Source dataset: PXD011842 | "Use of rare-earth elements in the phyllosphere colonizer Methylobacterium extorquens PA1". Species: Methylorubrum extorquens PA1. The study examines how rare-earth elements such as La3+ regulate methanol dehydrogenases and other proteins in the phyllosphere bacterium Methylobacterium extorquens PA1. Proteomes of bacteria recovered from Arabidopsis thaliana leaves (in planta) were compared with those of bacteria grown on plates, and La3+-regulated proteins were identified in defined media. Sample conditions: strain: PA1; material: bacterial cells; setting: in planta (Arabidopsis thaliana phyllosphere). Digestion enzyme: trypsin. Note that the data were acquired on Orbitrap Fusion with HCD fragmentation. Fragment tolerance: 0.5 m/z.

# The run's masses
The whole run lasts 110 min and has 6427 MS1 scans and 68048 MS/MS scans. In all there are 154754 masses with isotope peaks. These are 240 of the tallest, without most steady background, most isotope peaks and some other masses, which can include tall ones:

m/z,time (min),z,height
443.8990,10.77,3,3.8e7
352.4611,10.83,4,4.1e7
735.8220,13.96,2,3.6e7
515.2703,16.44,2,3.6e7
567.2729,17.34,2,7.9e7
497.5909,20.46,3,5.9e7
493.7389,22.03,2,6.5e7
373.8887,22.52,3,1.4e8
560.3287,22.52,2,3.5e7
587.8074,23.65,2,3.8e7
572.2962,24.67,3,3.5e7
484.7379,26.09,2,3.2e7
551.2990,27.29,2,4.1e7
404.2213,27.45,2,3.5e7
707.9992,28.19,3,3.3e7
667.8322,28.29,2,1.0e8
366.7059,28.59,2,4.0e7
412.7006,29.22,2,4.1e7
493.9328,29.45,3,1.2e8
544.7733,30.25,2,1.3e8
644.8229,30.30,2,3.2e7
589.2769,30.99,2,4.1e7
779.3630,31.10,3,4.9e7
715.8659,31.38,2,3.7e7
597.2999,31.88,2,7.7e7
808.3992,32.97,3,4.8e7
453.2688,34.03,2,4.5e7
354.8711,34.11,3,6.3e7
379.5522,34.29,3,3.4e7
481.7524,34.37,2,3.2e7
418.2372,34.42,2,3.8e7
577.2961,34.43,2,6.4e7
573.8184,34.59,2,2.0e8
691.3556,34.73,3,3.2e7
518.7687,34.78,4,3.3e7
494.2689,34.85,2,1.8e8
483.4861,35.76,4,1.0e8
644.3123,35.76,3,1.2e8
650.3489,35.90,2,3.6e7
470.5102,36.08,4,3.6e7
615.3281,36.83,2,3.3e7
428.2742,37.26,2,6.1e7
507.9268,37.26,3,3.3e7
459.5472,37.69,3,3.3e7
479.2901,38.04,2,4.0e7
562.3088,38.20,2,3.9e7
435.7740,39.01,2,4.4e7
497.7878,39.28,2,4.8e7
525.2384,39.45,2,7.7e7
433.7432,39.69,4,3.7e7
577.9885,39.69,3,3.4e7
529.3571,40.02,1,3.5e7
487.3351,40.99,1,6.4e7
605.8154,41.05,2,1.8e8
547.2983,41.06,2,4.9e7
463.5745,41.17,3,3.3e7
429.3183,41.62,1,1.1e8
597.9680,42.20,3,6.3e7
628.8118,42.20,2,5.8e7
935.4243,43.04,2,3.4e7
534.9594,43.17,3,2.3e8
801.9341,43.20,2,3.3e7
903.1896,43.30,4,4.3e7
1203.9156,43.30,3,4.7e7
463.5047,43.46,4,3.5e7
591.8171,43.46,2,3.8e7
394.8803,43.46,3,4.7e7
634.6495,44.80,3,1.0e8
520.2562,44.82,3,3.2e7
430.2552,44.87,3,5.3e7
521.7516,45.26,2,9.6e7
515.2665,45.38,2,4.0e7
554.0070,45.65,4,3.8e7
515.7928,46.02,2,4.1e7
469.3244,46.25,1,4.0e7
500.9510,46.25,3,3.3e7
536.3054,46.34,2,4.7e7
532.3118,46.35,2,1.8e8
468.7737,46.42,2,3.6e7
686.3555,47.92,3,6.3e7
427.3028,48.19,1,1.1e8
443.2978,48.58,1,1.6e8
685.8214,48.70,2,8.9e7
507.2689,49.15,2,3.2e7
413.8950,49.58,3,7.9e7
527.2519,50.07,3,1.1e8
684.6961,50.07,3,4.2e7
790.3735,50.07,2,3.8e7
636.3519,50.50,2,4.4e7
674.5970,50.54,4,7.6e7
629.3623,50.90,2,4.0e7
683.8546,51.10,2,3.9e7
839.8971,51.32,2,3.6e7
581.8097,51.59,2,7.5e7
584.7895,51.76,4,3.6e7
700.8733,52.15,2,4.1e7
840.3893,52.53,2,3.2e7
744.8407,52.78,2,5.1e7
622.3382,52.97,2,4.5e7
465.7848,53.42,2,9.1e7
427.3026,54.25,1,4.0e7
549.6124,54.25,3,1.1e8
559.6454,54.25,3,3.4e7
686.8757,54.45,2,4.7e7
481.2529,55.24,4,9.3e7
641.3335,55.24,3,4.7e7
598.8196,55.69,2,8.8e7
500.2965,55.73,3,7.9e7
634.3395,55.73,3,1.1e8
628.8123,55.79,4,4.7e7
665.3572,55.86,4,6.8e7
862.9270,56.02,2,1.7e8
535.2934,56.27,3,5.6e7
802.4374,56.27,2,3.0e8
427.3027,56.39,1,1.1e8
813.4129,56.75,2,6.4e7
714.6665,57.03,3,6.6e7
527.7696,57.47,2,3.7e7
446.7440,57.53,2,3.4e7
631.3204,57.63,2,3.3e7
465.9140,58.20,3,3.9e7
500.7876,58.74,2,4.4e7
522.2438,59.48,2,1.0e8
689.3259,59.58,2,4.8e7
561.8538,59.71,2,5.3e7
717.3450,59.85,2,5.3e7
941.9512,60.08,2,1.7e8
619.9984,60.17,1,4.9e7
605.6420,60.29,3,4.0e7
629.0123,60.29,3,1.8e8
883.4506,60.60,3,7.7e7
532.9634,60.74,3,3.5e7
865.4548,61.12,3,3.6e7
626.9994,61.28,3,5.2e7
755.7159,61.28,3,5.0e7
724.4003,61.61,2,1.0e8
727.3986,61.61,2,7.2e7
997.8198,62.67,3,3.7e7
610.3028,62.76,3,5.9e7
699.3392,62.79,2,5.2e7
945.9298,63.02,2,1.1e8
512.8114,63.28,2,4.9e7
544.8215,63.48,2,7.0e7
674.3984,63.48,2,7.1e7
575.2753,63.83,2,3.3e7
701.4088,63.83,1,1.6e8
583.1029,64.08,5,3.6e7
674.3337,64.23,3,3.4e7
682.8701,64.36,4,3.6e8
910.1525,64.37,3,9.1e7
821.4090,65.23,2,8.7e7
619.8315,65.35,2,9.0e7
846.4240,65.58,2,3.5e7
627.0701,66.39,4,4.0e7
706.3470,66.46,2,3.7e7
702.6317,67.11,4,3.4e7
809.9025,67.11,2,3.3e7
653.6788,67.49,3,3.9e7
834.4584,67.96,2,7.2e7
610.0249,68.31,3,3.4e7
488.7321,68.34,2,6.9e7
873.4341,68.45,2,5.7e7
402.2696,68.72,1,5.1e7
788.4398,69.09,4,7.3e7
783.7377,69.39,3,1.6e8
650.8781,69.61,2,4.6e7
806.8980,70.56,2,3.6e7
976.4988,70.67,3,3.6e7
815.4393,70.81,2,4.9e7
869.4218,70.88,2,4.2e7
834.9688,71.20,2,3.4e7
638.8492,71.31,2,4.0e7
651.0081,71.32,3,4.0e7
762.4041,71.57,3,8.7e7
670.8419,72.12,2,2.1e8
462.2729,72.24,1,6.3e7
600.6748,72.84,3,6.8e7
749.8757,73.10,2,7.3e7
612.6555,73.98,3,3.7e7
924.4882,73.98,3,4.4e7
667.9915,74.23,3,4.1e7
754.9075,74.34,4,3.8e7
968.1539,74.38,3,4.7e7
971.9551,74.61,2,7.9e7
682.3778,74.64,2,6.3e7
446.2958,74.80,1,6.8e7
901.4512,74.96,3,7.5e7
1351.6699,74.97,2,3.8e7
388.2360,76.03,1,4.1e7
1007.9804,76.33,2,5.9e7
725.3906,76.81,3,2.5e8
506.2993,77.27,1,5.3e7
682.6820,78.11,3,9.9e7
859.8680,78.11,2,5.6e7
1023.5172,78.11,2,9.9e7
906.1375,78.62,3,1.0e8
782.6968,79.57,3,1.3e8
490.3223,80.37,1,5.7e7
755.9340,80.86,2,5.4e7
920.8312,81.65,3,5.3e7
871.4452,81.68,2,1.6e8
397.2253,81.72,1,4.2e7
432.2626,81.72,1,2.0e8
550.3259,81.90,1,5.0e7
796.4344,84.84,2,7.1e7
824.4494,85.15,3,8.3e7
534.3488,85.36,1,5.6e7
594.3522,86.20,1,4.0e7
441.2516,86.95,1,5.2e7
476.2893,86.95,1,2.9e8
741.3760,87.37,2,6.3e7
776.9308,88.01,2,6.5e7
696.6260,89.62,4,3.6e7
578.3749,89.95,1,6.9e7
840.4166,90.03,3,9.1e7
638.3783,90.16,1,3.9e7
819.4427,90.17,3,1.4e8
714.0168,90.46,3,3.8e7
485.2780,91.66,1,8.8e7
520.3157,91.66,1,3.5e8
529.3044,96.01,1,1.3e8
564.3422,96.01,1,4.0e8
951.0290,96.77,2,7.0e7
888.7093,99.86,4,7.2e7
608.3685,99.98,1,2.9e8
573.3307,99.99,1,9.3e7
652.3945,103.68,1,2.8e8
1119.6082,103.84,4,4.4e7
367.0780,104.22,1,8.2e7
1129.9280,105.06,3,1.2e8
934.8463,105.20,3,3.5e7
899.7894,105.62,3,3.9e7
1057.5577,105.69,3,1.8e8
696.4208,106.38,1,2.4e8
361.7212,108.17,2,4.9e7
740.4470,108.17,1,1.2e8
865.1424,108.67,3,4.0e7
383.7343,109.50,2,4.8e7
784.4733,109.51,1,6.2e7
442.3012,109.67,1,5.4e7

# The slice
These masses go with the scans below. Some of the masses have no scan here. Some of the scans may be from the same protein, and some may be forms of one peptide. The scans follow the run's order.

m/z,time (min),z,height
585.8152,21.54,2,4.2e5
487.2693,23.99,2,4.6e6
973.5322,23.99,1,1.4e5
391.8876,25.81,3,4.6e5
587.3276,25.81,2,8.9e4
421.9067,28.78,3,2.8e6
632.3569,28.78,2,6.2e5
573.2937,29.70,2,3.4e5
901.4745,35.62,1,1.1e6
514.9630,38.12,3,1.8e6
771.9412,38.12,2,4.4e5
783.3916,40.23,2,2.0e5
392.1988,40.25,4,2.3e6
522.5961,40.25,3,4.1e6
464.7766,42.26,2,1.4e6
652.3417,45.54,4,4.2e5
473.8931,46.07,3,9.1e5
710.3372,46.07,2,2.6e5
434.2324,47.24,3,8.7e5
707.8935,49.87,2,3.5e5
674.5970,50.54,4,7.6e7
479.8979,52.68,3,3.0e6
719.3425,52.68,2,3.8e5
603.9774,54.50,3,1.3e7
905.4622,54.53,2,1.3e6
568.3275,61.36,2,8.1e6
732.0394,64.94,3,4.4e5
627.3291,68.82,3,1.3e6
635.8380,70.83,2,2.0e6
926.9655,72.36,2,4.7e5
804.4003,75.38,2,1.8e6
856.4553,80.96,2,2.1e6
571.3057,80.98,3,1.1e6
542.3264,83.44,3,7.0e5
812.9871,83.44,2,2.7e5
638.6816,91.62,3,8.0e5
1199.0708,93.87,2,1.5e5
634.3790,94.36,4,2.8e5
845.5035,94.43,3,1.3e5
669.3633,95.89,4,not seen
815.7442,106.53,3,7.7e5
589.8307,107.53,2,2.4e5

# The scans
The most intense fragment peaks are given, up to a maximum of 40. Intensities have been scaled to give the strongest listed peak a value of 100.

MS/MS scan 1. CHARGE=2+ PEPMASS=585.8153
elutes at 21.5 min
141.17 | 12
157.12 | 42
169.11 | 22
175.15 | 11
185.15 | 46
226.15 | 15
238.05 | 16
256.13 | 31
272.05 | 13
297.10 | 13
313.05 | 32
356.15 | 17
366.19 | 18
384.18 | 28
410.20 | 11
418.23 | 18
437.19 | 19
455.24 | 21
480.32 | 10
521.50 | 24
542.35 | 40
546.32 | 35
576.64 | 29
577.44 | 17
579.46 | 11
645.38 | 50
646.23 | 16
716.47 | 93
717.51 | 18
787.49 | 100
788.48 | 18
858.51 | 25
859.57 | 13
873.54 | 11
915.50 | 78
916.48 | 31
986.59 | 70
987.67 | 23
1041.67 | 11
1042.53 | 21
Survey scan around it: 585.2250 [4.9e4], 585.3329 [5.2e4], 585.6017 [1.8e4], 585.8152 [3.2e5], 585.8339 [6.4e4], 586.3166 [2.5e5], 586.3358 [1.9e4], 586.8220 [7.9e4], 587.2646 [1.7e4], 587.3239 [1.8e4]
Annotated peaks:
175.15 y1
418.23 y4
546.32 y5
645.38 y6
716.47 y7
787.49 y8
858.51 y9
915.50 y10
986.59 y11
542.35 y12^2+
185.15 b2
256.13 b3
313.05 b4
384.18 b5
455.24 b6
238.05 b3-H2O
366.19 b5-H2O
437.19 b6-H2O
157.12 a2
356.15 a5
576.64 precursor-H2O^2+
646.23 y6 isotope
717.51 y7 isotope
788.48 y8 isotope
859.57 y9 isotope
916.48 y10 isotope
987.67 y11 isotope
Proposed peptides:
1) SPAGAAAVQTAAR	99%
Protein: Tim44 domain-containing protein (KEC54_08980, A0AAX3WNM7, Methylorubrum extorquens)

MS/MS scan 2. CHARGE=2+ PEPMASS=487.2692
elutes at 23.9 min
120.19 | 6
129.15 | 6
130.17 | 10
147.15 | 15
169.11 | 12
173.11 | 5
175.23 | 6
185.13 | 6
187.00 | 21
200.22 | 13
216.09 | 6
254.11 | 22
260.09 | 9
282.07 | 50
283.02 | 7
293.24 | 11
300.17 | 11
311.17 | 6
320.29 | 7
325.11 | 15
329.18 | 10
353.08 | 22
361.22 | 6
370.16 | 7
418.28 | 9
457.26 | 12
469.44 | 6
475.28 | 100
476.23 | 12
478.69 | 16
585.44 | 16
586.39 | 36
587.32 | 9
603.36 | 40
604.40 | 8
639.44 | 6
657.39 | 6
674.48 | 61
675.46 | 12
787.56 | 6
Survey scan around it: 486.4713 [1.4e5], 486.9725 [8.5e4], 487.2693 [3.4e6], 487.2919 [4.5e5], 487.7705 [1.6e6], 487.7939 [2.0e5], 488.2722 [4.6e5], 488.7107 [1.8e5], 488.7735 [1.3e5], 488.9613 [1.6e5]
Annotated peaks:
147.15 y1
260.09 y2
361.22 y3
418.28 y4
475.28 y5
603.36 y6
674.48 y7
787.56 y8
187.00 b2
300.17 b3
129.15 y1-H2O
130.17 y1-NH3
457.26 y5-H2O
293.24 y6-H2O^2+
657.39 y7-NH3
169.11 b2-H2O
282.07 b3-H2O
353.08 b4-H2O
476.23 y5 isotope
604.40 y6 isotope
675.46 y7 isotope
Proposed peptides:
1) EGLAQGGTLK	99%
Protein: Uncharacterized protein (BK022_09785, A0A1S1P1E4, Methylorubrum extorquens)

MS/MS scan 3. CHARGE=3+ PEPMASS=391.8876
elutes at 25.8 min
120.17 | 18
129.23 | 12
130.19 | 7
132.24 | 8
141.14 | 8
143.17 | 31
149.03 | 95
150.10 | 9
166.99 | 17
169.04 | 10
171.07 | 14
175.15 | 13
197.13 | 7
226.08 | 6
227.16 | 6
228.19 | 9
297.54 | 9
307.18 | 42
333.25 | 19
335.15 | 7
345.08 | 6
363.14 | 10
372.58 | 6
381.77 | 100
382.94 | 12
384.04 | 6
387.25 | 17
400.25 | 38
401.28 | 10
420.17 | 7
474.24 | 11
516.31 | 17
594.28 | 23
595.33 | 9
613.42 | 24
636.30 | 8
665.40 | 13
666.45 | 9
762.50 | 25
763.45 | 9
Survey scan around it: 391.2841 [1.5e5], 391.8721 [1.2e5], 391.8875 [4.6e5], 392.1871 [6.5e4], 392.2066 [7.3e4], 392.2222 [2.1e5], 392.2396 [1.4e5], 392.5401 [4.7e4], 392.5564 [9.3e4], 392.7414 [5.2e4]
Annotated peaks:
175.15 y1
400.25 y3
594.28 y5
665.40 y6
333.25 y6^2+
762.50 y7
381.77 y7^2+
129.23 b2
401.28 y3 isotope
595.33 y5 isotope
763.45 y7 isotope
Proposed peptides:
1) AGLGIPAGHPQR	99%
Protein: a variant or close relative of Putative glutathione S-transferase (TK0001_3286, A0A2N9ARC7, Methylorubrum extorquens)

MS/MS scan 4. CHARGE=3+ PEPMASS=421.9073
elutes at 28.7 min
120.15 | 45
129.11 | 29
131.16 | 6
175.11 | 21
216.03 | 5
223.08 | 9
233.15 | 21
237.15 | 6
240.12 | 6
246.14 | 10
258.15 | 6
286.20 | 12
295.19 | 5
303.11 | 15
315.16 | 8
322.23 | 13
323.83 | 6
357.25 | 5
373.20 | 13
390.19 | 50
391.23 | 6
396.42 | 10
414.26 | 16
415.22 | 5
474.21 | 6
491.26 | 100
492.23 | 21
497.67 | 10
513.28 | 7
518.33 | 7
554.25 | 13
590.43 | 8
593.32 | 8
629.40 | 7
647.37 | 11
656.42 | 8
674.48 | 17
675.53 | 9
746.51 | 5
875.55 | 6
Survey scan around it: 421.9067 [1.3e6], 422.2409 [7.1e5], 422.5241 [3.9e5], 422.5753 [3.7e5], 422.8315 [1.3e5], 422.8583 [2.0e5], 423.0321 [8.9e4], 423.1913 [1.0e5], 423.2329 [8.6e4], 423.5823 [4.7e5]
Annotated peaks:
175.11 y1
303.11 y2
390.19 y3
491.26 y4
246.14 y4^2+
590.43 y5
647.37 y6
746.51 y7
875.55 y8
518.33 b4
674.48 b6
286.20 y2-NH3
474.21 y4-NH3
629.40 y6-H2O
315.16 y6-H2O^2+
656.42 b6-H2O
233.15 a2
373.20 y3-NH3 or y10^3+
120.15 immonium F
391.23 y3 isotope
492.23 y4 isotope
675.53 b6 isotope
Proposed peptides:
1) FLKEVGVTSQR	99%
Protein: Uncharacterized protein (BK022_09785, A0A1S1P1E4, Methylorubrum extorquens)

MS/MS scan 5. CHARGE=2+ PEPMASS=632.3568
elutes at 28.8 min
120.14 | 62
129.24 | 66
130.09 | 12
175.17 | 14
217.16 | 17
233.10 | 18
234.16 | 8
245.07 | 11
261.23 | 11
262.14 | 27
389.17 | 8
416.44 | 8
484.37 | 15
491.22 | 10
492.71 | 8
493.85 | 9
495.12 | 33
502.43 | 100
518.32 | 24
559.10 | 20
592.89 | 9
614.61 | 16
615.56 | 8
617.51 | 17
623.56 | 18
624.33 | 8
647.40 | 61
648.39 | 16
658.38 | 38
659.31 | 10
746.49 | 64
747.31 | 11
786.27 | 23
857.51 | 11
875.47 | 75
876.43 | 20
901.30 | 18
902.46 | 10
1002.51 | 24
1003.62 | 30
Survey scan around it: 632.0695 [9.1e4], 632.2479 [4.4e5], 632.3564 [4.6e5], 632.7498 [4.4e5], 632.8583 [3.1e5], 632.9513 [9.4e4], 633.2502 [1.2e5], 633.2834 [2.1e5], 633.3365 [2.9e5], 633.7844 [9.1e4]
Same neutral mass as scan 4, at another charge and at about the same time. The peaks in common include scan 4's b4, y1, y4, y6, y7 and y8.
Annotated peaks:
175.17 y1
491.22 y4
647.40 y6
746.49 y7
875.47 y8
1003.62 y9
502.43 y9^2+
559.10 y10^2+
261.23 b2
389.17 b3
518.32 b4
617.51 b5
233.10 a2
857.51 b8-NH3 or y8-H2O
623.56 precursor-H2O^2+
648.39 y6 isotope
747.31 y7 isotope
876.43 y8 isotope
Proposed peptides:
1) FLKEVGVTSQR	98%
Protein: Uncharacterized protein (BK022_09785, A0A1S1P1E4, Methylorubrum extorquens)

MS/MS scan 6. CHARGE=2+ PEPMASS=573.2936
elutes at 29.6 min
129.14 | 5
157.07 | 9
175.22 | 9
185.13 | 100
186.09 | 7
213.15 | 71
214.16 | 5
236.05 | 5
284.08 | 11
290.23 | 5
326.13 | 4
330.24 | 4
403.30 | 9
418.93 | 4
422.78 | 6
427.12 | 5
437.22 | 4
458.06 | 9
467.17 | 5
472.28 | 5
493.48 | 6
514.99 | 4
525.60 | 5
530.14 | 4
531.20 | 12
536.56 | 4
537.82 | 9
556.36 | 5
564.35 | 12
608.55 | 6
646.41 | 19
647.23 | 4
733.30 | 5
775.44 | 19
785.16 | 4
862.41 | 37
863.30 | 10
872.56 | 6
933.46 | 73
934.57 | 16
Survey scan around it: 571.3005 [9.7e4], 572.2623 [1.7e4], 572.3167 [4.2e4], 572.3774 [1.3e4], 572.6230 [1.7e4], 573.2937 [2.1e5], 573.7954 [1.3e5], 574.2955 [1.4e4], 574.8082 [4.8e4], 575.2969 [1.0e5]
Annotated peaks:
175.22 y1
290.23 y2
403.30 y3
531.20 y4
646.41 y5
775.44 y6
862.41 y7
933.46 y8
467.17 y8^2+
213.15 b2
284.08 b3
157.07 y1-H2O
185.13 a2
472.28 a5
564.35 precursor-H2O^2+
647.23 y5 isotope
863.30 y7 isotope
934.57 y8 isotope
Proposed peptides:
1) VLASEDQIDR	99%
Protein: Uncharacterized protein (BK022_17705, A0A1S1P3K1, Methylorubrum extorquens)

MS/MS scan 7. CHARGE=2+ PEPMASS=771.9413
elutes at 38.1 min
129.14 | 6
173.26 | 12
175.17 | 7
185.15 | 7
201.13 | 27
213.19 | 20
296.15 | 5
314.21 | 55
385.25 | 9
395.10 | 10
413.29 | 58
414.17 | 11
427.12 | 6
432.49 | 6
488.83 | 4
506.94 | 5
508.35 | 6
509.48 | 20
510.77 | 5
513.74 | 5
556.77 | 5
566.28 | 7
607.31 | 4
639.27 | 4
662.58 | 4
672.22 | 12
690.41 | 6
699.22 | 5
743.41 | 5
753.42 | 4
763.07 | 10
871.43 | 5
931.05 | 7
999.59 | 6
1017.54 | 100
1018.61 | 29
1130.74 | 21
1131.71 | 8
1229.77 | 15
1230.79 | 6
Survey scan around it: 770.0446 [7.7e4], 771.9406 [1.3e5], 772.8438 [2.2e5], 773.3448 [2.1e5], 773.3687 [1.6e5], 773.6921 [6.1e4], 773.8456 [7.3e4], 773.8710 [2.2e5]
Annotated peaks:
690.41 y6
1017.54 y9
509.48 y9^2+
1130.74 y10
566.28 y10^2+
1229.77 y11
672.22 y12^2+
201.13 b2
314.21 b3
413.29 b4
129.14 y1-H2O
999.59 y9-H2O
296.15 b3-H2O
508.35 b5-H2O
173.26 a2
385.25 a4
763.07 precursor-H2O^2+
414.17 b4 isotope
1018.61 y9 isotope
1131.71 y10 isotope
1230.79 y11 isotope
Proposed peptides:
1) TVIVIPETQSAEKK	90%
Protein: Cysteine synthase A (KEC54_08120, A0AAX3WJ01, Methylorubrum extorquens)

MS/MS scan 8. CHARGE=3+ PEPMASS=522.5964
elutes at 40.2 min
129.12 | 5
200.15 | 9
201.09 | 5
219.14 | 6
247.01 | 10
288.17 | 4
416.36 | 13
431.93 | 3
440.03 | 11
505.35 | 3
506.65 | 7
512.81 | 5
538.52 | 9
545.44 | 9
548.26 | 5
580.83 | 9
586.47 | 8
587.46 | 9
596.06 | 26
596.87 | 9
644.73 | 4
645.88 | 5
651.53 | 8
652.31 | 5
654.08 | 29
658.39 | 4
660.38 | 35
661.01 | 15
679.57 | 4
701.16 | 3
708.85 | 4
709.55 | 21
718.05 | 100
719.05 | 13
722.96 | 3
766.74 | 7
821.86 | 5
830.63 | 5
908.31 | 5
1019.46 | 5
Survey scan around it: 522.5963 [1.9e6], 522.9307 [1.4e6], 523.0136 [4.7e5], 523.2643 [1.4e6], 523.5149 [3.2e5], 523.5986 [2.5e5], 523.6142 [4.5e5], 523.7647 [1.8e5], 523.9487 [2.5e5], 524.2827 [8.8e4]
Annotated peaks:
416.36 y3
545.44 y4
658.39 y5
538.52 y8^2+
596.06 y9^2+
660.38 y10^2+
718.05 y11^2+
247.01 b2
908.31 b7
129.12 y1-H2O
651.53 y10-H2O^2+
219.14 a2
Proposed peptides:
1) MDEDRFNIELRK	99%
Protein: Uncharacterized protein (BK022_09785, A0A1S1P1E4, Methylorubrum extorquens)

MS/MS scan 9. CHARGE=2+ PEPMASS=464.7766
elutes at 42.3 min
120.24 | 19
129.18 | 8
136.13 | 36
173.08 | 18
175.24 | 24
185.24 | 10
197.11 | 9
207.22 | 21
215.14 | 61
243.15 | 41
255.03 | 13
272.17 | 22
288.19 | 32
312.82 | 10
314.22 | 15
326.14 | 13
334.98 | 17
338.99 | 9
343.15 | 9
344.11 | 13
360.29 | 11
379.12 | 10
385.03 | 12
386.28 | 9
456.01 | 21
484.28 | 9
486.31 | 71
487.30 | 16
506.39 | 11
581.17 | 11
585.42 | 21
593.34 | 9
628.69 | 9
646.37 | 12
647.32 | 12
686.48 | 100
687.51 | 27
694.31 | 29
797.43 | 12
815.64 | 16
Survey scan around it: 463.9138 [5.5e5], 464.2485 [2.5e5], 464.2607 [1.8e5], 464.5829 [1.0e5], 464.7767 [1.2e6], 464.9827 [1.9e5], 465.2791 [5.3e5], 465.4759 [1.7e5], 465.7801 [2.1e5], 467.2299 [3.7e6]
Annotated peaks:
175.24 y1
272.17 y2
486.31 y4
585.42 y5
686.48 y6
243.15 b2
344.11 b3
797.43 y7-H2O
326.14 b3-H2O
215.14 a2
456.01 precursor-H2O^2+
487.30 y4 isotope
687.51 y6 isotope
Proposed peptides:
1) IETVTIPR	99%
Protein: Putative glutathione S-transferase (TK0001_3286, A0A2N9ARC7, Methylorubrum extorquens)

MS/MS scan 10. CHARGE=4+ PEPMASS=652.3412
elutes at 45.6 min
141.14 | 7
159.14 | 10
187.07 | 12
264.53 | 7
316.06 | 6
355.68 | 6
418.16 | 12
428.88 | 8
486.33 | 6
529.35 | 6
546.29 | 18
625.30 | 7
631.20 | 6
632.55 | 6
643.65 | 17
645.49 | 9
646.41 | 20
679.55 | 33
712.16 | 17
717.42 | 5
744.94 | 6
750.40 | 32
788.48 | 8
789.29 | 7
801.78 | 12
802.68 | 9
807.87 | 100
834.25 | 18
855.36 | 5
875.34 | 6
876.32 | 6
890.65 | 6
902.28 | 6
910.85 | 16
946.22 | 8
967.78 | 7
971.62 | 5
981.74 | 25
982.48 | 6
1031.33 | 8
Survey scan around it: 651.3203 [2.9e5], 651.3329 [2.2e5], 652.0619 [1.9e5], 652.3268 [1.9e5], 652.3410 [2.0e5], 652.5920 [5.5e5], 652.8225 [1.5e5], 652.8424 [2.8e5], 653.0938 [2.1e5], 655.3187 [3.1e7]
Relative to scan 1, the neutral mass is about 1435.72 Da heavier. The peaks in common include scan 1's y4, y5 and y6.
Annotated peaks:
418.16 y4
546.29 y5
645.49 y6
834.25 y18^2+
890.65 y19^2+
646.41 y20^3+
750.40 y23^3+
788.48 y24^3+
807.87 y25^3+
187.07 b2
910.85 b19^2+
946.22 b20^2+
981.74 b21^2+
1031.33 b22^2+
529.35 y5-NH3
159.14 a2 or y3^2+
Proposed peptides:
1) GEGDNVVRLPGADRSPAGAAAVQTAAR	99%
Protein: Tim44 domain-containing protein (KEC54_08980, A0AAX3WNM7, Methylorubrum extorquens)

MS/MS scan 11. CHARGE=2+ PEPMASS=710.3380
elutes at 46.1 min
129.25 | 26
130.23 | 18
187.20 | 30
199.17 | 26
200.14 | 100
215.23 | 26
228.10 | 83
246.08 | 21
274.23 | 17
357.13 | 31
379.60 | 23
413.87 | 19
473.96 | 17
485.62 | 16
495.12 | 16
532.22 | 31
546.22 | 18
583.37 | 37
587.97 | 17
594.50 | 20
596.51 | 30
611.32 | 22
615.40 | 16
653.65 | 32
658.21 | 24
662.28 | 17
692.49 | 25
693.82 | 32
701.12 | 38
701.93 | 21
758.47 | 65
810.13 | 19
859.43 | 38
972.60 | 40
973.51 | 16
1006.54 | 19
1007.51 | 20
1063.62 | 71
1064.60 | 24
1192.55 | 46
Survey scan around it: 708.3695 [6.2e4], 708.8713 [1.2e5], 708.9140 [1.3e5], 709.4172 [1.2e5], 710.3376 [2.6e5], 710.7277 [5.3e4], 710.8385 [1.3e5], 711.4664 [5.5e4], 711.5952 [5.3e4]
Annotated peaks:
546.22 y4
758.47 y6
379.60 y6^2+
859.43 y7
1006.54 y8
1063.62 y9
532.22 y9^2+
1192.55 y10
653.65 y11^2+
228.10 b2
357.13 b3
662.28 b6
587.97 y10-H2O^2+
200.14 a2
701.12 precursor-H2O^2+
1064.60 y9 isotope
Proposed peptides:
1) NLEGFTPDHSFR	99%
Protein: Cysteine synthase A (KEC54_08120, A0AAX3WJ01, Methylorubrum extorquens)

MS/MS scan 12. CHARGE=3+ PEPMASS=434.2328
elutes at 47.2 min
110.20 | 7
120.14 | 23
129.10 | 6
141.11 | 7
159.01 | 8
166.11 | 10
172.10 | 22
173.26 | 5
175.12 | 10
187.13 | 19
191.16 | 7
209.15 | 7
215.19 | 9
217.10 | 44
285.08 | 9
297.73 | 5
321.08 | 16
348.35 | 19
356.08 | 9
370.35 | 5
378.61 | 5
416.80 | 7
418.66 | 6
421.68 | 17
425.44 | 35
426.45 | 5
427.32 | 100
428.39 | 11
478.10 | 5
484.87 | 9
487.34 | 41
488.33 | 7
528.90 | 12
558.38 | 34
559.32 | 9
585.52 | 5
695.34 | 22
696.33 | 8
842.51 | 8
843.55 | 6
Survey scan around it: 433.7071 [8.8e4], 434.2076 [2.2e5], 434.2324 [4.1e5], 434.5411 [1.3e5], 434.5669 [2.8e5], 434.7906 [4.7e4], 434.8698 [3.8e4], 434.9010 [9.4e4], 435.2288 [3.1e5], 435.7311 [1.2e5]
Annotated peaks:
175.12 y1
487.34 y4
558.38 y5
695.34 y6
348.35 y6^2+
842.51 y7
421.68 y7^2+
528.90 y9^2+
585.52 y10^2+
217.10 a2
110.20 immonium H
120.14 immonium F
488.33 y4 isotope
559.32 y5 isotope
696.33 y6 isotope
Proposed peptides:
1) MITLFHAPQSR	99%
Protein: Putative glutathione S-transferase (TK0001_3286, A0A2N9ARC7, Methylorubrum extorquens)

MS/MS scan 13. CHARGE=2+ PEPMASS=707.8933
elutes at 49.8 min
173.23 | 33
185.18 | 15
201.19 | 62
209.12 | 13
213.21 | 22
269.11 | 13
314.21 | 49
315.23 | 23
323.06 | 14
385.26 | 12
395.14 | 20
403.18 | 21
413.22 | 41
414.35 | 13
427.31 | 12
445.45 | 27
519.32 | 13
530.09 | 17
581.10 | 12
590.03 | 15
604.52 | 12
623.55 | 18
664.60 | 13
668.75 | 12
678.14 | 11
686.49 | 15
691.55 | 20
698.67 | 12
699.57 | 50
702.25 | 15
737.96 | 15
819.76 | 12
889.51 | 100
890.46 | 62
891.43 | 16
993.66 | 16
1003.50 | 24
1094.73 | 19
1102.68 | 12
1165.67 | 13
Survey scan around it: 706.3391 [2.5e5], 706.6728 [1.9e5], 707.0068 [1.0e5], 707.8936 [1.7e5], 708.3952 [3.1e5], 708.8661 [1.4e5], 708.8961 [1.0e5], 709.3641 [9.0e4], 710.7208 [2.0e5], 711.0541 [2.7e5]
Against scan 7, this peptide measures about 128.10 Da lighter. Shared peaks include that scan's b2, b3 and b4. Moved by the same mass, divided by the ion's charge: that scan's y9 to 889.51 (y8 here), y9^2+ to 445.45 (y8^2+ here).
Annotated peaks:
889.51 y8
445.45 y8^2+
201.19 b2
314.21 b3
413.22 b4
623.55 b6
173.23 a2
385.26 a4
414.35 b4 isotope
890.46 y8 isotope
Proposed peptides:
1) TVIVIPETQSAEK	90%
Protein: Cysteine synthase A (KEC54_08120, A0AAX3WJ01, Methylorubrum extorquens)

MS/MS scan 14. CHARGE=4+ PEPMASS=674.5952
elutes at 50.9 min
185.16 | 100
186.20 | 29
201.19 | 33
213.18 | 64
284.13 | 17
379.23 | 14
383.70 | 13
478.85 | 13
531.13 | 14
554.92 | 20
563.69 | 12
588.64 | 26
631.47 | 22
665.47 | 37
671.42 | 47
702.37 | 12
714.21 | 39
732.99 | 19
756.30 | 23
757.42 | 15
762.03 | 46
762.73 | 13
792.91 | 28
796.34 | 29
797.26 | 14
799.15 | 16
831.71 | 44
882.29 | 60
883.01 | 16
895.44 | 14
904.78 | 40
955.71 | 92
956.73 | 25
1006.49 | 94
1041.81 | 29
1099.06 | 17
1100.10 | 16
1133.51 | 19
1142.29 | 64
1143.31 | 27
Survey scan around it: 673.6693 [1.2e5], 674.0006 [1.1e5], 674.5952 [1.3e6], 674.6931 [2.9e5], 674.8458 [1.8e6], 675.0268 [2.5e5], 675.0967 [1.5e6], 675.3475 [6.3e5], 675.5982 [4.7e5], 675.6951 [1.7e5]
Annotated peaks: -
Proposed peptides: unknown

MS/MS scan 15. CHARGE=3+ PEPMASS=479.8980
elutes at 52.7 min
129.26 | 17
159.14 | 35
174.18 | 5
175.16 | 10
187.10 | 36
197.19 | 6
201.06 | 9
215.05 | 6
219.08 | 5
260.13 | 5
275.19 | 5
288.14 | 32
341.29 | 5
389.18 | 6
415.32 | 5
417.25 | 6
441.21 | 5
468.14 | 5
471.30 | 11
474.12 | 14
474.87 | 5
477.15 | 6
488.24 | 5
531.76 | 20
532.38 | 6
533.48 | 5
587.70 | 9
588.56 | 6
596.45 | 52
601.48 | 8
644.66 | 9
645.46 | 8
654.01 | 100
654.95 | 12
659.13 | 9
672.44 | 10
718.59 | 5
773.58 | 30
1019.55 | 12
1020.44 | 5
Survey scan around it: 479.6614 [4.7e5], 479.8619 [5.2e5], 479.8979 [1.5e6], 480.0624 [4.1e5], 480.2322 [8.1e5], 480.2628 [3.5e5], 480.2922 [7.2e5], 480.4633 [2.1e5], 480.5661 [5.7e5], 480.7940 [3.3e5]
Relative to scan 8, this peptide measures about 128.10 Da lighter. Moved by the same mass, divided by the ion's charge: scan 8's y3 to 288.14 (y2 here), y4 to 417.25 (y3 here), y9^2+ to 531.76 (y8^2+ here), y10^2+ to 596.45 (y9^2+ here), y11^2+ to 654.01 (y10^2+ here).
Annotated peaks:
175.16 y1
288.14 y2
417.25 y3
531.76 y8^2+
596.45 y9^2+
654.01 y10^2+
219.08 a2
587.70 y9-H2O^2+ or y9-NH3^2+
Proposed peptides:
1) MDEDRFNIELR	99%
Protein: Uncharacterized protein (BK022_09785, A0A1S1P1E4, Methylorubrum extorquens)

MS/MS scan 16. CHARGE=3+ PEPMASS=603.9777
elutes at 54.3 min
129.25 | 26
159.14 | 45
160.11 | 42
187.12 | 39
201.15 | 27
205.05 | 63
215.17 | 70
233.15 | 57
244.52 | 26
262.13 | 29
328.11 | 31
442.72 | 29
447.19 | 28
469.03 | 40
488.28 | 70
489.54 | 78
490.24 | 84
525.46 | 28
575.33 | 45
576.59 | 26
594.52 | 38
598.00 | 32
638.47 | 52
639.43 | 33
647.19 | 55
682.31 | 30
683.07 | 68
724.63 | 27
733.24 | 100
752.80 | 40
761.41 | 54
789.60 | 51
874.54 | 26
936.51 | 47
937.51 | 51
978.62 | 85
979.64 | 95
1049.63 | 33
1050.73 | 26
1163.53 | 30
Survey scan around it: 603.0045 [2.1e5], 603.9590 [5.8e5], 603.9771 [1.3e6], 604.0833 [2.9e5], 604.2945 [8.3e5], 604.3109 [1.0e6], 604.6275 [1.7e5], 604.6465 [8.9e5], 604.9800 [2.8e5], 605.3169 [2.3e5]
Annotated peaks:
639.43 y5
978.62 y8
490.24 y8^2+
1049.63 y9
525.46 y9^2+
1163.53 y10
647.19 y11^2+
682.31 y12^2+
733.24 y13^2+
789.60 y14^2+
233.15 b2
447.19 b4
761.41 b7
724.63 y13-NH3^2+
215.17 b2-H2O
205.05 a2
598.00 precursor-H2O^3+
1050.73 y9 isotope
Proposed peptides:
1) MTLTAENAPLEHVVER	90%
Protein: Uncharacterized protein (BK022_09785, A0A1S1P1E4, Methylorubrum extorquens)

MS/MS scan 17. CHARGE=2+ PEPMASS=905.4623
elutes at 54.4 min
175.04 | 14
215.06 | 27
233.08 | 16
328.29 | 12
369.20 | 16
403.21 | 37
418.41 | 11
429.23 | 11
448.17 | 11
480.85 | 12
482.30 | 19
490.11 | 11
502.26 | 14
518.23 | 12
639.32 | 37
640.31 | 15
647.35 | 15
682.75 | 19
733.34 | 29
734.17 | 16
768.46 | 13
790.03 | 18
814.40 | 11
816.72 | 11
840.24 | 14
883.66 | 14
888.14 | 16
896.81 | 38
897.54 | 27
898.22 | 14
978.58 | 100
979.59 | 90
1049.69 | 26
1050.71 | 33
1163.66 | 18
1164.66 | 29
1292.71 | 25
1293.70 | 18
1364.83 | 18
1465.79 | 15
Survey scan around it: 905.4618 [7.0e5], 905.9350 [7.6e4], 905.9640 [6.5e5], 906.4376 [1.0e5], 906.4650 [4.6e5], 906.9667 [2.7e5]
The same neutral mass as scan 16, at another charge and at about the same time. Shared peaks include scan 16's b2, y5, y8, y9 and y10.
Annotated peaks:
175.04 y1
403.21 y3
502.26 y4
639.32 y5
768.46 y6
978.58 y8
1049.69 y9
1163.66 y10
1292.71 y11
840.24 y15^2+
233.08 b2
518.23 b5
647.35 b6
480.85 y8-H2O^2+
215.06 b2-H2O
328.29 b3-H2O
429.23 b4-H2O
814.40 b8-H2O
733.34 a7 or y13^2+
896.81 precursor-H2O^2+
640.31 y5 isotope
1293.70 y11 isotope
Proposed peptides:
1) MTLTAENAPLEHVVER	99%
Protein: Uncharacterized protein (BK022_09785, A0A1S1P1E4, Methylorubrum extorquens)

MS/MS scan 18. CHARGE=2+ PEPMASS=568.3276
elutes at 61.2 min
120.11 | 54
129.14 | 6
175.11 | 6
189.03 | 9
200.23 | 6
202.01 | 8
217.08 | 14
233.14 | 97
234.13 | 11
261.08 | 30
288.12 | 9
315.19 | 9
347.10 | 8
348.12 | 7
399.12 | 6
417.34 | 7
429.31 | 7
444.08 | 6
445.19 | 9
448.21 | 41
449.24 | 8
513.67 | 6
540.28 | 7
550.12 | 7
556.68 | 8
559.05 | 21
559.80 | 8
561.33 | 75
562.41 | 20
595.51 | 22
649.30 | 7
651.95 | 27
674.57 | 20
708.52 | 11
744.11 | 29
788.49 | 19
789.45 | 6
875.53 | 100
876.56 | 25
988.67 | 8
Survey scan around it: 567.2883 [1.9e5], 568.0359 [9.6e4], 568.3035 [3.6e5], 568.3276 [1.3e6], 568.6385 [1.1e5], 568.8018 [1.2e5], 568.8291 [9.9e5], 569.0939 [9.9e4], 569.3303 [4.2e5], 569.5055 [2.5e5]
Annotated peaks:
175.11 y1
347.10 y3
448.21 y4
561.33 y5
674.57 y6
788.49 y7
875.53 y8
988.67 y9
261.08 b2
789.45 b7
429.31 y8-H2O^2+
444.08 b4-H2O
445.19 b4-NH3
233.14 a2
449.24 y4 isotope
562.41 y5 isotope
876.56 y8 isotope
Proposed peptides:
1) FLSNLITATR	99%
Protein: Tim44 domain-containing protein (KEC54_08980, A0AAX3WNM7, Methylorubrum extorquens)

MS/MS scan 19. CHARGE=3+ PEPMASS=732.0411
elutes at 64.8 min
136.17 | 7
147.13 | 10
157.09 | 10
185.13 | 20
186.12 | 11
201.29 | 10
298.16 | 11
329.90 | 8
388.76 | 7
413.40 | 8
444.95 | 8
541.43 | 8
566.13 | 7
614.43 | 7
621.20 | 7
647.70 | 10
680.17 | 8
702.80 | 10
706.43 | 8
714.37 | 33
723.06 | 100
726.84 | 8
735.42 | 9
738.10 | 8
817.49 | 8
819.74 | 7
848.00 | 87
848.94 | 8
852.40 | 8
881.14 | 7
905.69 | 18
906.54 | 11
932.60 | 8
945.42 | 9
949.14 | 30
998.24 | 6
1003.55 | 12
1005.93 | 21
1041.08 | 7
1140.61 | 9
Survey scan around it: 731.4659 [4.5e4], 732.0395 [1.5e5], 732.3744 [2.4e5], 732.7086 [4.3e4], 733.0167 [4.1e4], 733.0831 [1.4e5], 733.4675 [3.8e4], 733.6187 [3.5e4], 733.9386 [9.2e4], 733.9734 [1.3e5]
Annotated peaks:
147.13 y1
932.60 y8
1003.55 y9
1140.61 y10
706.43 y13^2+
848.00 y16^2+
905.69 y17^2+
949.14 y18^2+
1005.93 y19^2+
1041.08 y20^2+
185.13 b2
298.16 b3
852.40 b9-H2O
157.09 a2
136.17 immonium Y
Proposed peptides:
1) IALSDPEGSALHAYYSTGTLK	99%
Protein: Cysteine synthase A (KEC54_08120, A0AAX3WJ01, Methylorubrum extorquens)

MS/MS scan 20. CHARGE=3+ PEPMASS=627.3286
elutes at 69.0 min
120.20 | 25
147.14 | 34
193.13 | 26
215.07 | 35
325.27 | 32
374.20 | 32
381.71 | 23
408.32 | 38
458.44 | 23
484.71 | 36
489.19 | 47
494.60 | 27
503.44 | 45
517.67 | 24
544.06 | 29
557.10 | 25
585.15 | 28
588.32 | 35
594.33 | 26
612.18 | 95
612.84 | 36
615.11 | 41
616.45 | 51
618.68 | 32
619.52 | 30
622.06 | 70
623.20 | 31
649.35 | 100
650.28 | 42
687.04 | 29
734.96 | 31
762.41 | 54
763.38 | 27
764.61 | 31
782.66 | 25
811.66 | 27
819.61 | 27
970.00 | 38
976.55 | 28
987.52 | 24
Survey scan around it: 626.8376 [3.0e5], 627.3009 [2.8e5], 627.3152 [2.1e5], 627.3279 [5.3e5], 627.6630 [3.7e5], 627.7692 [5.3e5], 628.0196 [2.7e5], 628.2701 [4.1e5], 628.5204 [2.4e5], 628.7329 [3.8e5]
Annotated peaks:
374.20 y4
489.19 y5
649.35 y6
325.27 y6^2+
762.41 y7
381.71 y7^2+
976.55 y9
819.61 y16^2+
503.44 b10^2+
616.45 b12^2+
987.52 b10-H2O
215.07 a2
650.28 y6 isotope
763.38 y7 isotope
Proposed peptides:
1) ELGPGHTIVTILC(+57.02)DGAAR	99%
Protein: Cysteine synthase A (KEC54_08120, A0AAX3WJ01, Methylorubrum extorquens)

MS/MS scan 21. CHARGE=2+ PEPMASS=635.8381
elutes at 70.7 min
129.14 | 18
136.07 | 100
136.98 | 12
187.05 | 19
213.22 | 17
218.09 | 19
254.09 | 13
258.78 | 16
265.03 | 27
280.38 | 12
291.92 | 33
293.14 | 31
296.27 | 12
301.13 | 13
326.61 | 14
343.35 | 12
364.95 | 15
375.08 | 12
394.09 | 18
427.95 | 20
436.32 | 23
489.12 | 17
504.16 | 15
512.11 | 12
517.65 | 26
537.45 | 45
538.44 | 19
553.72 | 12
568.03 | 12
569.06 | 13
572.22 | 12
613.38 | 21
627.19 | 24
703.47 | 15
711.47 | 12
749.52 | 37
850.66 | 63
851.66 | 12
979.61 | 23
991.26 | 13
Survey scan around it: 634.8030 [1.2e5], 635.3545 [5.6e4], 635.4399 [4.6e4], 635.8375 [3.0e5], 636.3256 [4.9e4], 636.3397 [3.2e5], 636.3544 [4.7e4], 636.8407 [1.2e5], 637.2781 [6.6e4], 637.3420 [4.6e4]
Annotated peaks:
218.09 y2
436.32 y4
537.45 y5
749.52 y7
850.66 y8
979.61 y9
129.14 b2
291.92 b3
504.16 b5-H2O
627.19 precursor-H2O^2+
136.07 immonium Y
538.44 y5 isotope
851.66 y8 isotope
Proposed peptides:
1) GAYETIVTAFAK	99%
Protein: Tim44 domain-containing protein (KEC54_08980, A0AAX3WNM7, Methylorubrum extorquens)

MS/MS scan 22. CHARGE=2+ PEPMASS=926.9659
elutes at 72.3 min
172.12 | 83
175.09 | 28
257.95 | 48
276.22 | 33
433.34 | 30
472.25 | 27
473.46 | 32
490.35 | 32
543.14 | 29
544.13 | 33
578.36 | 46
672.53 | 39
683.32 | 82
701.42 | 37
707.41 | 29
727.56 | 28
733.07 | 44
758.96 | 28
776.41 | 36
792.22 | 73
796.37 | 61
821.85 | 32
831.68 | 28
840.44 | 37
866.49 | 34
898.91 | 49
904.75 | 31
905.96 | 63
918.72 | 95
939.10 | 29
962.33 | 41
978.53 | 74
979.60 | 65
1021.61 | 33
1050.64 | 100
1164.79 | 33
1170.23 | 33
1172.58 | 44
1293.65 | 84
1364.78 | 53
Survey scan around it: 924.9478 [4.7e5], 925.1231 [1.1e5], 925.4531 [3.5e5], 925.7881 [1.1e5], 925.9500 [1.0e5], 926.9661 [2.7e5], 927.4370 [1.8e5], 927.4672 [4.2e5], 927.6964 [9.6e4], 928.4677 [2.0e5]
Annotated peaks:
978.53 y8
733.07 y13^2+
276.22 b2
490.35 b4
472.25 b4-H2O
543.14 b5-H2O
175.09 b1 or y1
Proposed peptides:
1) (+43.01)-MTLTAENAPLEHVVER	40%
2) something else	60%
Protein: Uncharacterized protein (BK022_09785, A0A1S1P1E4, Methylorubrum extorquens), if the peptide is right

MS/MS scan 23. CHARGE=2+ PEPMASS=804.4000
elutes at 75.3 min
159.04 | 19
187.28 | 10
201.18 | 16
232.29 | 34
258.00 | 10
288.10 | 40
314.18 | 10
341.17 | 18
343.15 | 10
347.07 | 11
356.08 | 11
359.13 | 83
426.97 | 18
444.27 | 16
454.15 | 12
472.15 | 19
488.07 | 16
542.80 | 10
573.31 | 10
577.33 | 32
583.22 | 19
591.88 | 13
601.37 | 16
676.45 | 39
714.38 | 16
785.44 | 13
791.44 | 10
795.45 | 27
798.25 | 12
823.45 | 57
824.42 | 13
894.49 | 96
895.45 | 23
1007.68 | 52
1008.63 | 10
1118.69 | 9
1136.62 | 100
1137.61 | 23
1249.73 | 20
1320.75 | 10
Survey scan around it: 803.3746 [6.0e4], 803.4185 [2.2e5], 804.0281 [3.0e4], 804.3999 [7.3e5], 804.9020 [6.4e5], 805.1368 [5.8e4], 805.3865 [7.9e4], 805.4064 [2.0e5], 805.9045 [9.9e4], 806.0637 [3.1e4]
Annotated peaks:
232.29 y2
577.33 y5
676.45 y6
823.45 y7
894.49 y8
1007.68 y9
1136.62 y10
1249.73 y11
1320.75 y12
159.04 b2
288.10 b3
359.13 b4
472.15 b5
601.37 b6
714.38 b7
785.44 b8
1118.69 y10-H2O
341.17 b4-H2O
454.15 b5-H2O
583.22 b6-H2O
444.27 a5
573.31 a6
795.45 precursor-H2O^2+
824.42 y7 isotope
895.45 y8 isotope
1008.63 y9 isotope
1137.61 y10 isotope
Proposed peptides:
1) TGEAIELAFVTEDGR	99%
Protein: Uncharacterized protein (BK022_17705, A0A1S1P3K1, Methylorubrum extorquens)

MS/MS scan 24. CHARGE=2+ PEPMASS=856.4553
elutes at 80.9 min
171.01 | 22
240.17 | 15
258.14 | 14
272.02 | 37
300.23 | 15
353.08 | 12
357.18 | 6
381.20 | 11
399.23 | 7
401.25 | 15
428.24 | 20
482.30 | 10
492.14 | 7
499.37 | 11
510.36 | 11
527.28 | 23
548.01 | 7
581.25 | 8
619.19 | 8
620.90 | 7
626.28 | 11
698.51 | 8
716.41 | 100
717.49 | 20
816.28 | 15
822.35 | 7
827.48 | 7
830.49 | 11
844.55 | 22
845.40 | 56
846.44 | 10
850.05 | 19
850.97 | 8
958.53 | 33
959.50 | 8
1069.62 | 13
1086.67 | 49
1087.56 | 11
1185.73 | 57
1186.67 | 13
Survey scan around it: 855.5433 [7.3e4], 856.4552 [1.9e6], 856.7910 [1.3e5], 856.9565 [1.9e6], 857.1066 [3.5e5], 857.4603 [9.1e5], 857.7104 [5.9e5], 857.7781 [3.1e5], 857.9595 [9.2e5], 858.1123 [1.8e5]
Annotated peaks:
401.25 y3
619.19 y5
716.41 y6
845.40 y7
958.53 y8
1086.67 y9
1185.73 y10
171.01 b2
300.23 b3
428.24 b4
527.28 b5
626.28 b6
827.48 y7-H2O
1069.62 y9-NH3
510.36 b5-NH3
499.37 a5
272.02 y2 or a3
717.49 y6 isotope
846.44 y7 isotope
959.50 y8 isotope
1087.56 y9 isotope
1186.67 y10 isotope
Proposed peptides:
1) GLEQVVQLEPAFEPR	99%
Protein: Tim44 domain-containing protein (KEC54_08980, A0AAX3WNM7, Methylorubrum extorquens)

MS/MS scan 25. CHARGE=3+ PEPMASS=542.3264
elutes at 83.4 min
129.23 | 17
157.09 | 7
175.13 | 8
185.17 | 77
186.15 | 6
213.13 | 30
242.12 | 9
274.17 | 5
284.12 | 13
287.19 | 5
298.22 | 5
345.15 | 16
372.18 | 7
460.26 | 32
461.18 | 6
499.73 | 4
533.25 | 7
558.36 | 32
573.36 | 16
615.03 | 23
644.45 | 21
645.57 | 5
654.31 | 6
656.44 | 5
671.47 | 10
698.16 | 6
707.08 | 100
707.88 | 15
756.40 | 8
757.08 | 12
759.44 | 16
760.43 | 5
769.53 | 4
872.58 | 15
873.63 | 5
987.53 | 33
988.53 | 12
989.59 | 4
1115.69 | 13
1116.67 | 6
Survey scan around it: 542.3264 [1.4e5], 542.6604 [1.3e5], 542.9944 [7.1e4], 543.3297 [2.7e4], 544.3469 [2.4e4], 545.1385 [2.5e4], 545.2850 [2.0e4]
Annotated peaks:
175.13 y1
274.17 y2
345.15 y3
460.26 y4
573.36 y5
287.19 y5^2+
644.45 y6
759.44 y7
872.58 y8
987.53 y9
1115.69 y10
558.36 y10^2+
615.03 y11^2+
671.47 y12^2+
707.08 y13^2+
756.40 y14^2+
213.13 b2
284.12 b3
157.09 y1-H2O
698.16 y13-H2O^2+
185.17 a2
461.18 y4 isotope
645.57 y6 isotope
760.43 y7 isotope
873.63 y8 isotope
988.53 y9 isotope
1116.67 y10 isotope
Proposed peptides:
1) IVALLKDLDALDAVR	99%
Protein: Putative glutathione S-transferase (TK0001_3286, A0A2N9ARC7, Methylorubrum extorquens)

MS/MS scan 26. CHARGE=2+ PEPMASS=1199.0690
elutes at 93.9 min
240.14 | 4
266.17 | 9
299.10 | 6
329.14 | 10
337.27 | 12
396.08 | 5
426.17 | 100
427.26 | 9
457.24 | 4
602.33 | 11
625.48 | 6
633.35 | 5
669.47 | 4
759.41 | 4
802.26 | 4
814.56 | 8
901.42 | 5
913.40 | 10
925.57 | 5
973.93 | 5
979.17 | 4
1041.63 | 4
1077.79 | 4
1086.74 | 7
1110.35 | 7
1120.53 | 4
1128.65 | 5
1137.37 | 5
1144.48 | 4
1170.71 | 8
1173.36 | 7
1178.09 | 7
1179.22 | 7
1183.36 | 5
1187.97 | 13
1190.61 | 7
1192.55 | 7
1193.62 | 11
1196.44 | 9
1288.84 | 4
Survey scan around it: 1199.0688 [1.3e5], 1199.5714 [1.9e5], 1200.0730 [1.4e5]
Annotated peaks:
329.14 y4
426.17 y5
457.24 b4
913.40 b8
427.26 y5 isotope
Proposed peptides:
1) LVDELEDVLNSPTETGSGDPPAAA	90%
Protein: Uncharacterized protein (BK022_17705, A0A1S1P3K1, Methylorubrum extorquens)

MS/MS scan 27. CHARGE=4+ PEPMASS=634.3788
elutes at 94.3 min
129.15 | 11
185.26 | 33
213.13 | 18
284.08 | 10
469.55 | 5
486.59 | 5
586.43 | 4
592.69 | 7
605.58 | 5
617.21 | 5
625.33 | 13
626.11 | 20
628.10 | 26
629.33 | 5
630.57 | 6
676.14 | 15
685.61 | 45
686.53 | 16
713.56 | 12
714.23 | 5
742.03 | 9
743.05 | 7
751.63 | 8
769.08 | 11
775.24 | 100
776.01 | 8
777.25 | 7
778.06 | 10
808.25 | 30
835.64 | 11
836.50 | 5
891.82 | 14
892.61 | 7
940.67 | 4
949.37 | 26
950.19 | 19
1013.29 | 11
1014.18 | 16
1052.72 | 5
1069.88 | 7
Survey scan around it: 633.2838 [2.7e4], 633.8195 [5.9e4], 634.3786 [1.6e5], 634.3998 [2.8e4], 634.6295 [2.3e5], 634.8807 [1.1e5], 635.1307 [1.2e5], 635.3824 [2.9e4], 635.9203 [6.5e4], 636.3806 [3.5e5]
Against scan 25, this peptide measures about 909.53 Da heavier. The peaks in common include scan 25's b2 and b3. Shifted by that mass, divided by the ion's charge: scan 25's y5^2+ to 742.03 (y13^2+ here), y10^2+ to 1013.29 (y18^2+ here), y11^2+ to 1069.88 (y19^2+ here).
Annotated peaks:
592.69 y10^2+
628.10 y11^2+
685.61 y12^2+
742.03 y13^2+
891.82 y16^2+
949.37 y17^2+
1013.29 y18^2+
1069.88 y19^2+
713.56 y19^3+
775.24 y21^3+
213.13 b2
284.08 b3
1052.72 b10
617.21 b17^3+
185.26 a2
Proposed peptides:
1) IVALLKDLDALDAVRIETVTIPR	99%
Protein: Putative glutathione S-transferase (TK0001_3286, A0A2N9ARC7, Methylorubrum extorquens)

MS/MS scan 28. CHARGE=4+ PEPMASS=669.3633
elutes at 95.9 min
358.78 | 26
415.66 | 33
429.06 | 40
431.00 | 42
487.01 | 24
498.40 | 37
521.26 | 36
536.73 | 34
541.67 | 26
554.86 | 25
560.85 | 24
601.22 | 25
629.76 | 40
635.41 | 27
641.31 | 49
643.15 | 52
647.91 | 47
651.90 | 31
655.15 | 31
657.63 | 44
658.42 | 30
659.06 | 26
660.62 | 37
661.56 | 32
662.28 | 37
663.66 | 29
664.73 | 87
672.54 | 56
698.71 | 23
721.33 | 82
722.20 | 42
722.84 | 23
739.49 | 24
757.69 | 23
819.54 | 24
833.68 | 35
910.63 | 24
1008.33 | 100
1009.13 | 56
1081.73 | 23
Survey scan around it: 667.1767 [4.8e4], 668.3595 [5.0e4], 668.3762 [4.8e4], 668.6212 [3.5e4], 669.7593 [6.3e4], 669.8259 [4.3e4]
Annotated peaks:
1008.33 y18^2+
672.54 y18^3+
1081.73 y19^2+
739.49 b7-H2O or y7-H2O
757.69 y7 or b7
Proposed peptides:
1) VSLNVFPVVGHVWQFAHSVVPEAR	45%
2) something else	55%
Protein: Alpha/beta hydrolase (KEC54_00415, A0AAX3WF01, Methylorubrum extorquens), if the peptide is right

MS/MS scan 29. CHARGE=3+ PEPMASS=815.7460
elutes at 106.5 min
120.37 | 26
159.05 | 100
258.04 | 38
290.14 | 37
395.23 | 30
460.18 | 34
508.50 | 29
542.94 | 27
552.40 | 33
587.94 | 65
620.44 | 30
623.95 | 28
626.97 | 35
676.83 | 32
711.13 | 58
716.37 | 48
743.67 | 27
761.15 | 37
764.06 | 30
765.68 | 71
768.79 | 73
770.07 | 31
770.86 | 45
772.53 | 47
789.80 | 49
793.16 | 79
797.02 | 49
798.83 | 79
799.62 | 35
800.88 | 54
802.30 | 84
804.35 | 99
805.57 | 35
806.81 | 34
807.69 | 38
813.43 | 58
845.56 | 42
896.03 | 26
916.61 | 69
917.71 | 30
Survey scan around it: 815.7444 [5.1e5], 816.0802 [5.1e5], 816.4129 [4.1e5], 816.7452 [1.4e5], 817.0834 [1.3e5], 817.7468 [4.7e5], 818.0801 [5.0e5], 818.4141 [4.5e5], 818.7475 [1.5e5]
Annotated peaks:
290.14 y2
460.18 y4
716.37 y6
845.56 y7
916.61 y8
508.50 y9^2+
395.23 b7^2+
765.68 b14^2+
800.88 b15^2+
542.94 b10-H2O^2+
120.37 immonium F
159.05 immonium W
917.71 y8 isotope
Proposed peptides:
1) RDFAEGLAELAAWVAEQQAVDR	90%
Protein: Nucleoside-diphosphate-sugar epimerase (BK022_22395, A0A1S1P1E0, Methylorubrum extorquens)

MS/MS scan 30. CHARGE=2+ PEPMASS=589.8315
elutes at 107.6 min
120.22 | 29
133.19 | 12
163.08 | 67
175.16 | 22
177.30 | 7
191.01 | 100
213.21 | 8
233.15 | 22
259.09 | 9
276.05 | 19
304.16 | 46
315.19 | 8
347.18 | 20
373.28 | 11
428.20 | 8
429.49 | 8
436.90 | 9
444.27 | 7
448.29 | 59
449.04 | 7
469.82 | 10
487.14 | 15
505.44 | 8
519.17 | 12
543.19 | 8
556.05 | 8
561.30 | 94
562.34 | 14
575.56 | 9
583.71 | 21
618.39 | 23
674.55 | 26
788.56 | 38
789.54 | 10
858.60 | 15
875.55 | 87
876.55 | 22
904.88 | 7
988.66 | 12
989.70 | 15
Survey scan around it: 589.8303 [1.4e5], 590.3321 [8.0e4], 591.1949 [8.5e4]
Compared with scan 18, this peptide measures about 43.01 Da heavier. Shared peaks include that scan's y1, y3, y4, y5, y6, y7, y8 and y9. Moved by the same mass: that scan's b2 to 304.16.
Annotated peaks:
175.16 y1
347.18 y3
448.29 y4
561.30 y5
674.55 y6
788.56 y7
875.55 y8
988.66 y9
191.01 b1
304.16 b2
505.44 b4
618.39 b5
259.09 y2-NH3
543.19 y5-H2O
858.60 y8-NH3
429.49 y8-H2O^2+
373.28 b3-H2O
487.14 b4-H2O
163.08 a1
276.05 y2 or a2
120.22 immonium F
562.34 y5 isotope
789.54 y7 isotope
876.55 y8 isotope
Proposed peptides:
1) (+43.01)-FLSNLITATR	90%
Protein: Tim44 domain-containing protein (KEC54_08980, A0AAX3WNM7, Methylorubrum extorquens)

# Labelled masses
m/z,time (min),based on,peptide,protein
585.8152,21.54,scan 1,SPAGAAAVQTAAR,Tim44 domain-containing protein (A0AAX3WNM7)
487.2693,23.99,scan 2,EGLAQGGTLK,Uncharacterized protein (A0A1S1P1E4)
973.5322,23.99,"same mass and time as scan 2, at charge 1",EGLAQGGTLK,Uncharacterized protein (A0A1S1P1E4)
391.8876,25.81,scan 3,AGLGIPAGHPQR,a variant or close relative of Putative glutathione S-transferase (A0A2N9ARC7)
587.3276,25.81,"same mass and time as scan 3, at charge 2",AGLGIPAGHPQR,a variant or close relative of Putative glutathione S-transferase (A0A2N9ARC7)
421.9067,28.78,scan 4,FLKEVGVTSQR,Uncharacterized protein (A0A1S1P1E4)
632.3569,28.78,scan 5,FLKEVGVTSQR,Uncharacterized protein (A0A1S1P1E4)
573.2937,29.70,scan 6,VLASEDQIDR,Uncharacterized protein (A0A1S1P3K1)
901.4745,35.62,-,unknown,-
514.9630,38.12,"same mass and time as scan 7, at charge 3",TVIVIPETQSAEKK,Cysteine synthase A (A0AAX3WJ01)
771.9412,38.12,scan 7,TVIVIPETQSAEKK,Cysteine synthase A (A0AAX3WJ01)
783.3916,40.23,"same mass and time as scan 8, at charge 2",MDEDRFNIELRK,Uncharacterized protein (A0A1S1P1E4)
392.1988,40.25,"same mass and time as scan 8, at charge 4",MDEDRFNIELRK,Uncharacterized protein (A0A1S1P1E4)
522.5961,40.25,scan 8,MDEDRFNIELRK,Uncharacterized protein (A0A1S1P1E4)
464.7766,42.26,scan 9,IETVTIPR,Putative glutathione S-transferase (A0A2N9ARC7)
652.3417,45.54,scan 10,GEGDNVVRLPGADRSPAGAAAVQTAAR,Tim44 domain-containing protein (A0AAX3WNM7)
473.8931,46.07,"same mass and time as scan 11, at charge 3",NLEGFTPDHSFR,Cysteine synthase A (A0AAX3WJ01)
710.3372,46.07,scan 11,NLEGFTPDHSFR,Cysteine synthase A (A0AAX3WJ01)
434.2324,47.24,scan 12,MITLFHAPQSR,Putative glutathione S-transferase (A0A2N9ARC7)
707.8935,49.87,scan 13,TVIVIPETQSAEK,Cysteine synthase A (A0AAX3WJ01)
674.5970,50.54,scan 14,unknown,-
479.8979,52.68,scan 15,MDEDRFNIELR,Uncharacterized protein (A0A1S1P1E4)
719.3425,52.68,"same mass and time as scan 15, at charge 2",MDEDRFNIELR,Uncharacterized protein (A0A1S1P1E4)
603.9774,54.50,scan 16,MTLTAENAPLEHVVER,Uncharacterized protein (A0A1S1P1E4)
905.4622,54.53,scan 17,MTLTAENAPLEHVVER,Uncharacterized protein (A0A1S1P1E4)
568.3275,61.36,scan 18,FLSNLITATR,Tim44 domain-containing protein (A0AAX3WNM7)
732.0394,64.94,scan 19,IALSDPEGSALHAYYSTGTLK,Cysteine synthase A (A0AAX3WJ01)
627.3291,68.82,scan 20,ELGPGHTIVTILC(+57.02)DGAAR,Cysteine synthase A (A0AAX3WJ01)
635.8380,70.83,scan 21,GAYETIVTAFAK,Tim44 domain-containing protein (A0AAX3WNM7)
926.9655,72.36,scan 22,(+43.01)-MTLTAENAPLEHVVER (only a guess),"Uncharacterized protein (A0A1S1P1E4), if the peptide is right"
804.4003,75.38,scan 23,TGEAIELAFVTEDGR,Uncharacterized protein (A0A1S1P3K1)
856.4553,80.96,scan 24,GLEQVVQLEPAFEPR,Tim44 domain-containing protein (A0AAX3WNM7)
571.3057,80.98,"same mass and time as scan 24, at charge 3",GLEQVVQLEPAFEPR,Tim44 domain-containing protein (A0AAX3WNM7)
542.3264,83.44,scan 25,IVALLKDLDALDAVR,Putative glutathione S-transferase (A0A2N9ARC7)
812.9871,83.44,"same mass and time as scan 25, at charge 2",IVALLKDLDALDAVR,Putative glutathione S-transferase (A0A2N9ARC7)
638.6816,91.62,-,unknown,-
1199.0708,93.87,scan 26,LVDELEDVLNSPTETGSGDPPAAA,Uncharacterized protein (A0A1S1P3K1)
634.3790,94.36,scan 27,IVALLKDLDALDAVRIETVTIPR,Putative glutathione S-transferase (A0A2N9ARC7)
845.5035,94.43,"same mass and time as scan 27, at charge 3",IVALLKDLDALDAVRIETVTIPR,Putative glutathione S-transferase (A0A2N9ARC7)
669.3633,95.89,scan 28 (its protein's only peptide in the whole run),VSLNVFPVVGHVWQFAHSVVPEAR (only a guess),"Alpha/beta hydrolase (A0AAX3WF01), if the peptide is right (rests on one peptide)"
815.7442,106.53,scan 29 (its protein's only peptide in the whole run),RDFAEGLAELAAWVAEQQAVDR,Nucleoside-diphosphate-sugar epimerase (A0A1S1P1E0) (rests on one peptide)
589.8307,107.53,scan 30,(+43.01)-FLSNLITATR,Tim44 domain-containing protein (A0AAX3WNM7)

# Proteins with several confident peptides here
- Scans 1, 10, 18, 21, 24 and 30: 5 peptides of Tim44 domain-containing protein (KEC54_08980, A0AAX3WNM7, Methylorubrum extorquens). These scans cover residues 53-79, 94-108, 116-127 and 187-196 of its 239 residues.
- Scans 2, 4, 5, 8, 15, 16 and 17: 5 peptides of Uncharacterized protein (BK022_09785, A0A1S1P1E4, Methylorubrum extorquens). These scans cover residues 1-23, 31-40 and 43-58 of its 68 residues. Scan 22 may belong here too.
- Scans 3, 9, 12, 25 and 27: 5 peptides of Putative glutathione S-transferase (TK0001_3286, A0A2N9ARC7, Methylorubrum extorquens) or of its close relatives.
- Scans 6, 23 and 26: 3 peptides of Uncharacterized protein (BK022_17705, A0A1S1P3K1, Methylorubrum extorquens). These scans cover residues 15-29 and 33-66 of its 66 residues.
- Scans 7, 11, 13, 19 and 20: 5 peptides of Cysteine synthase A (KEC54_08120, A0AAX3WJ01, Methylorubrum extorquens). These scans cover residues 94-107, 210-230, 248-259 and 297-314 of its 348 residues.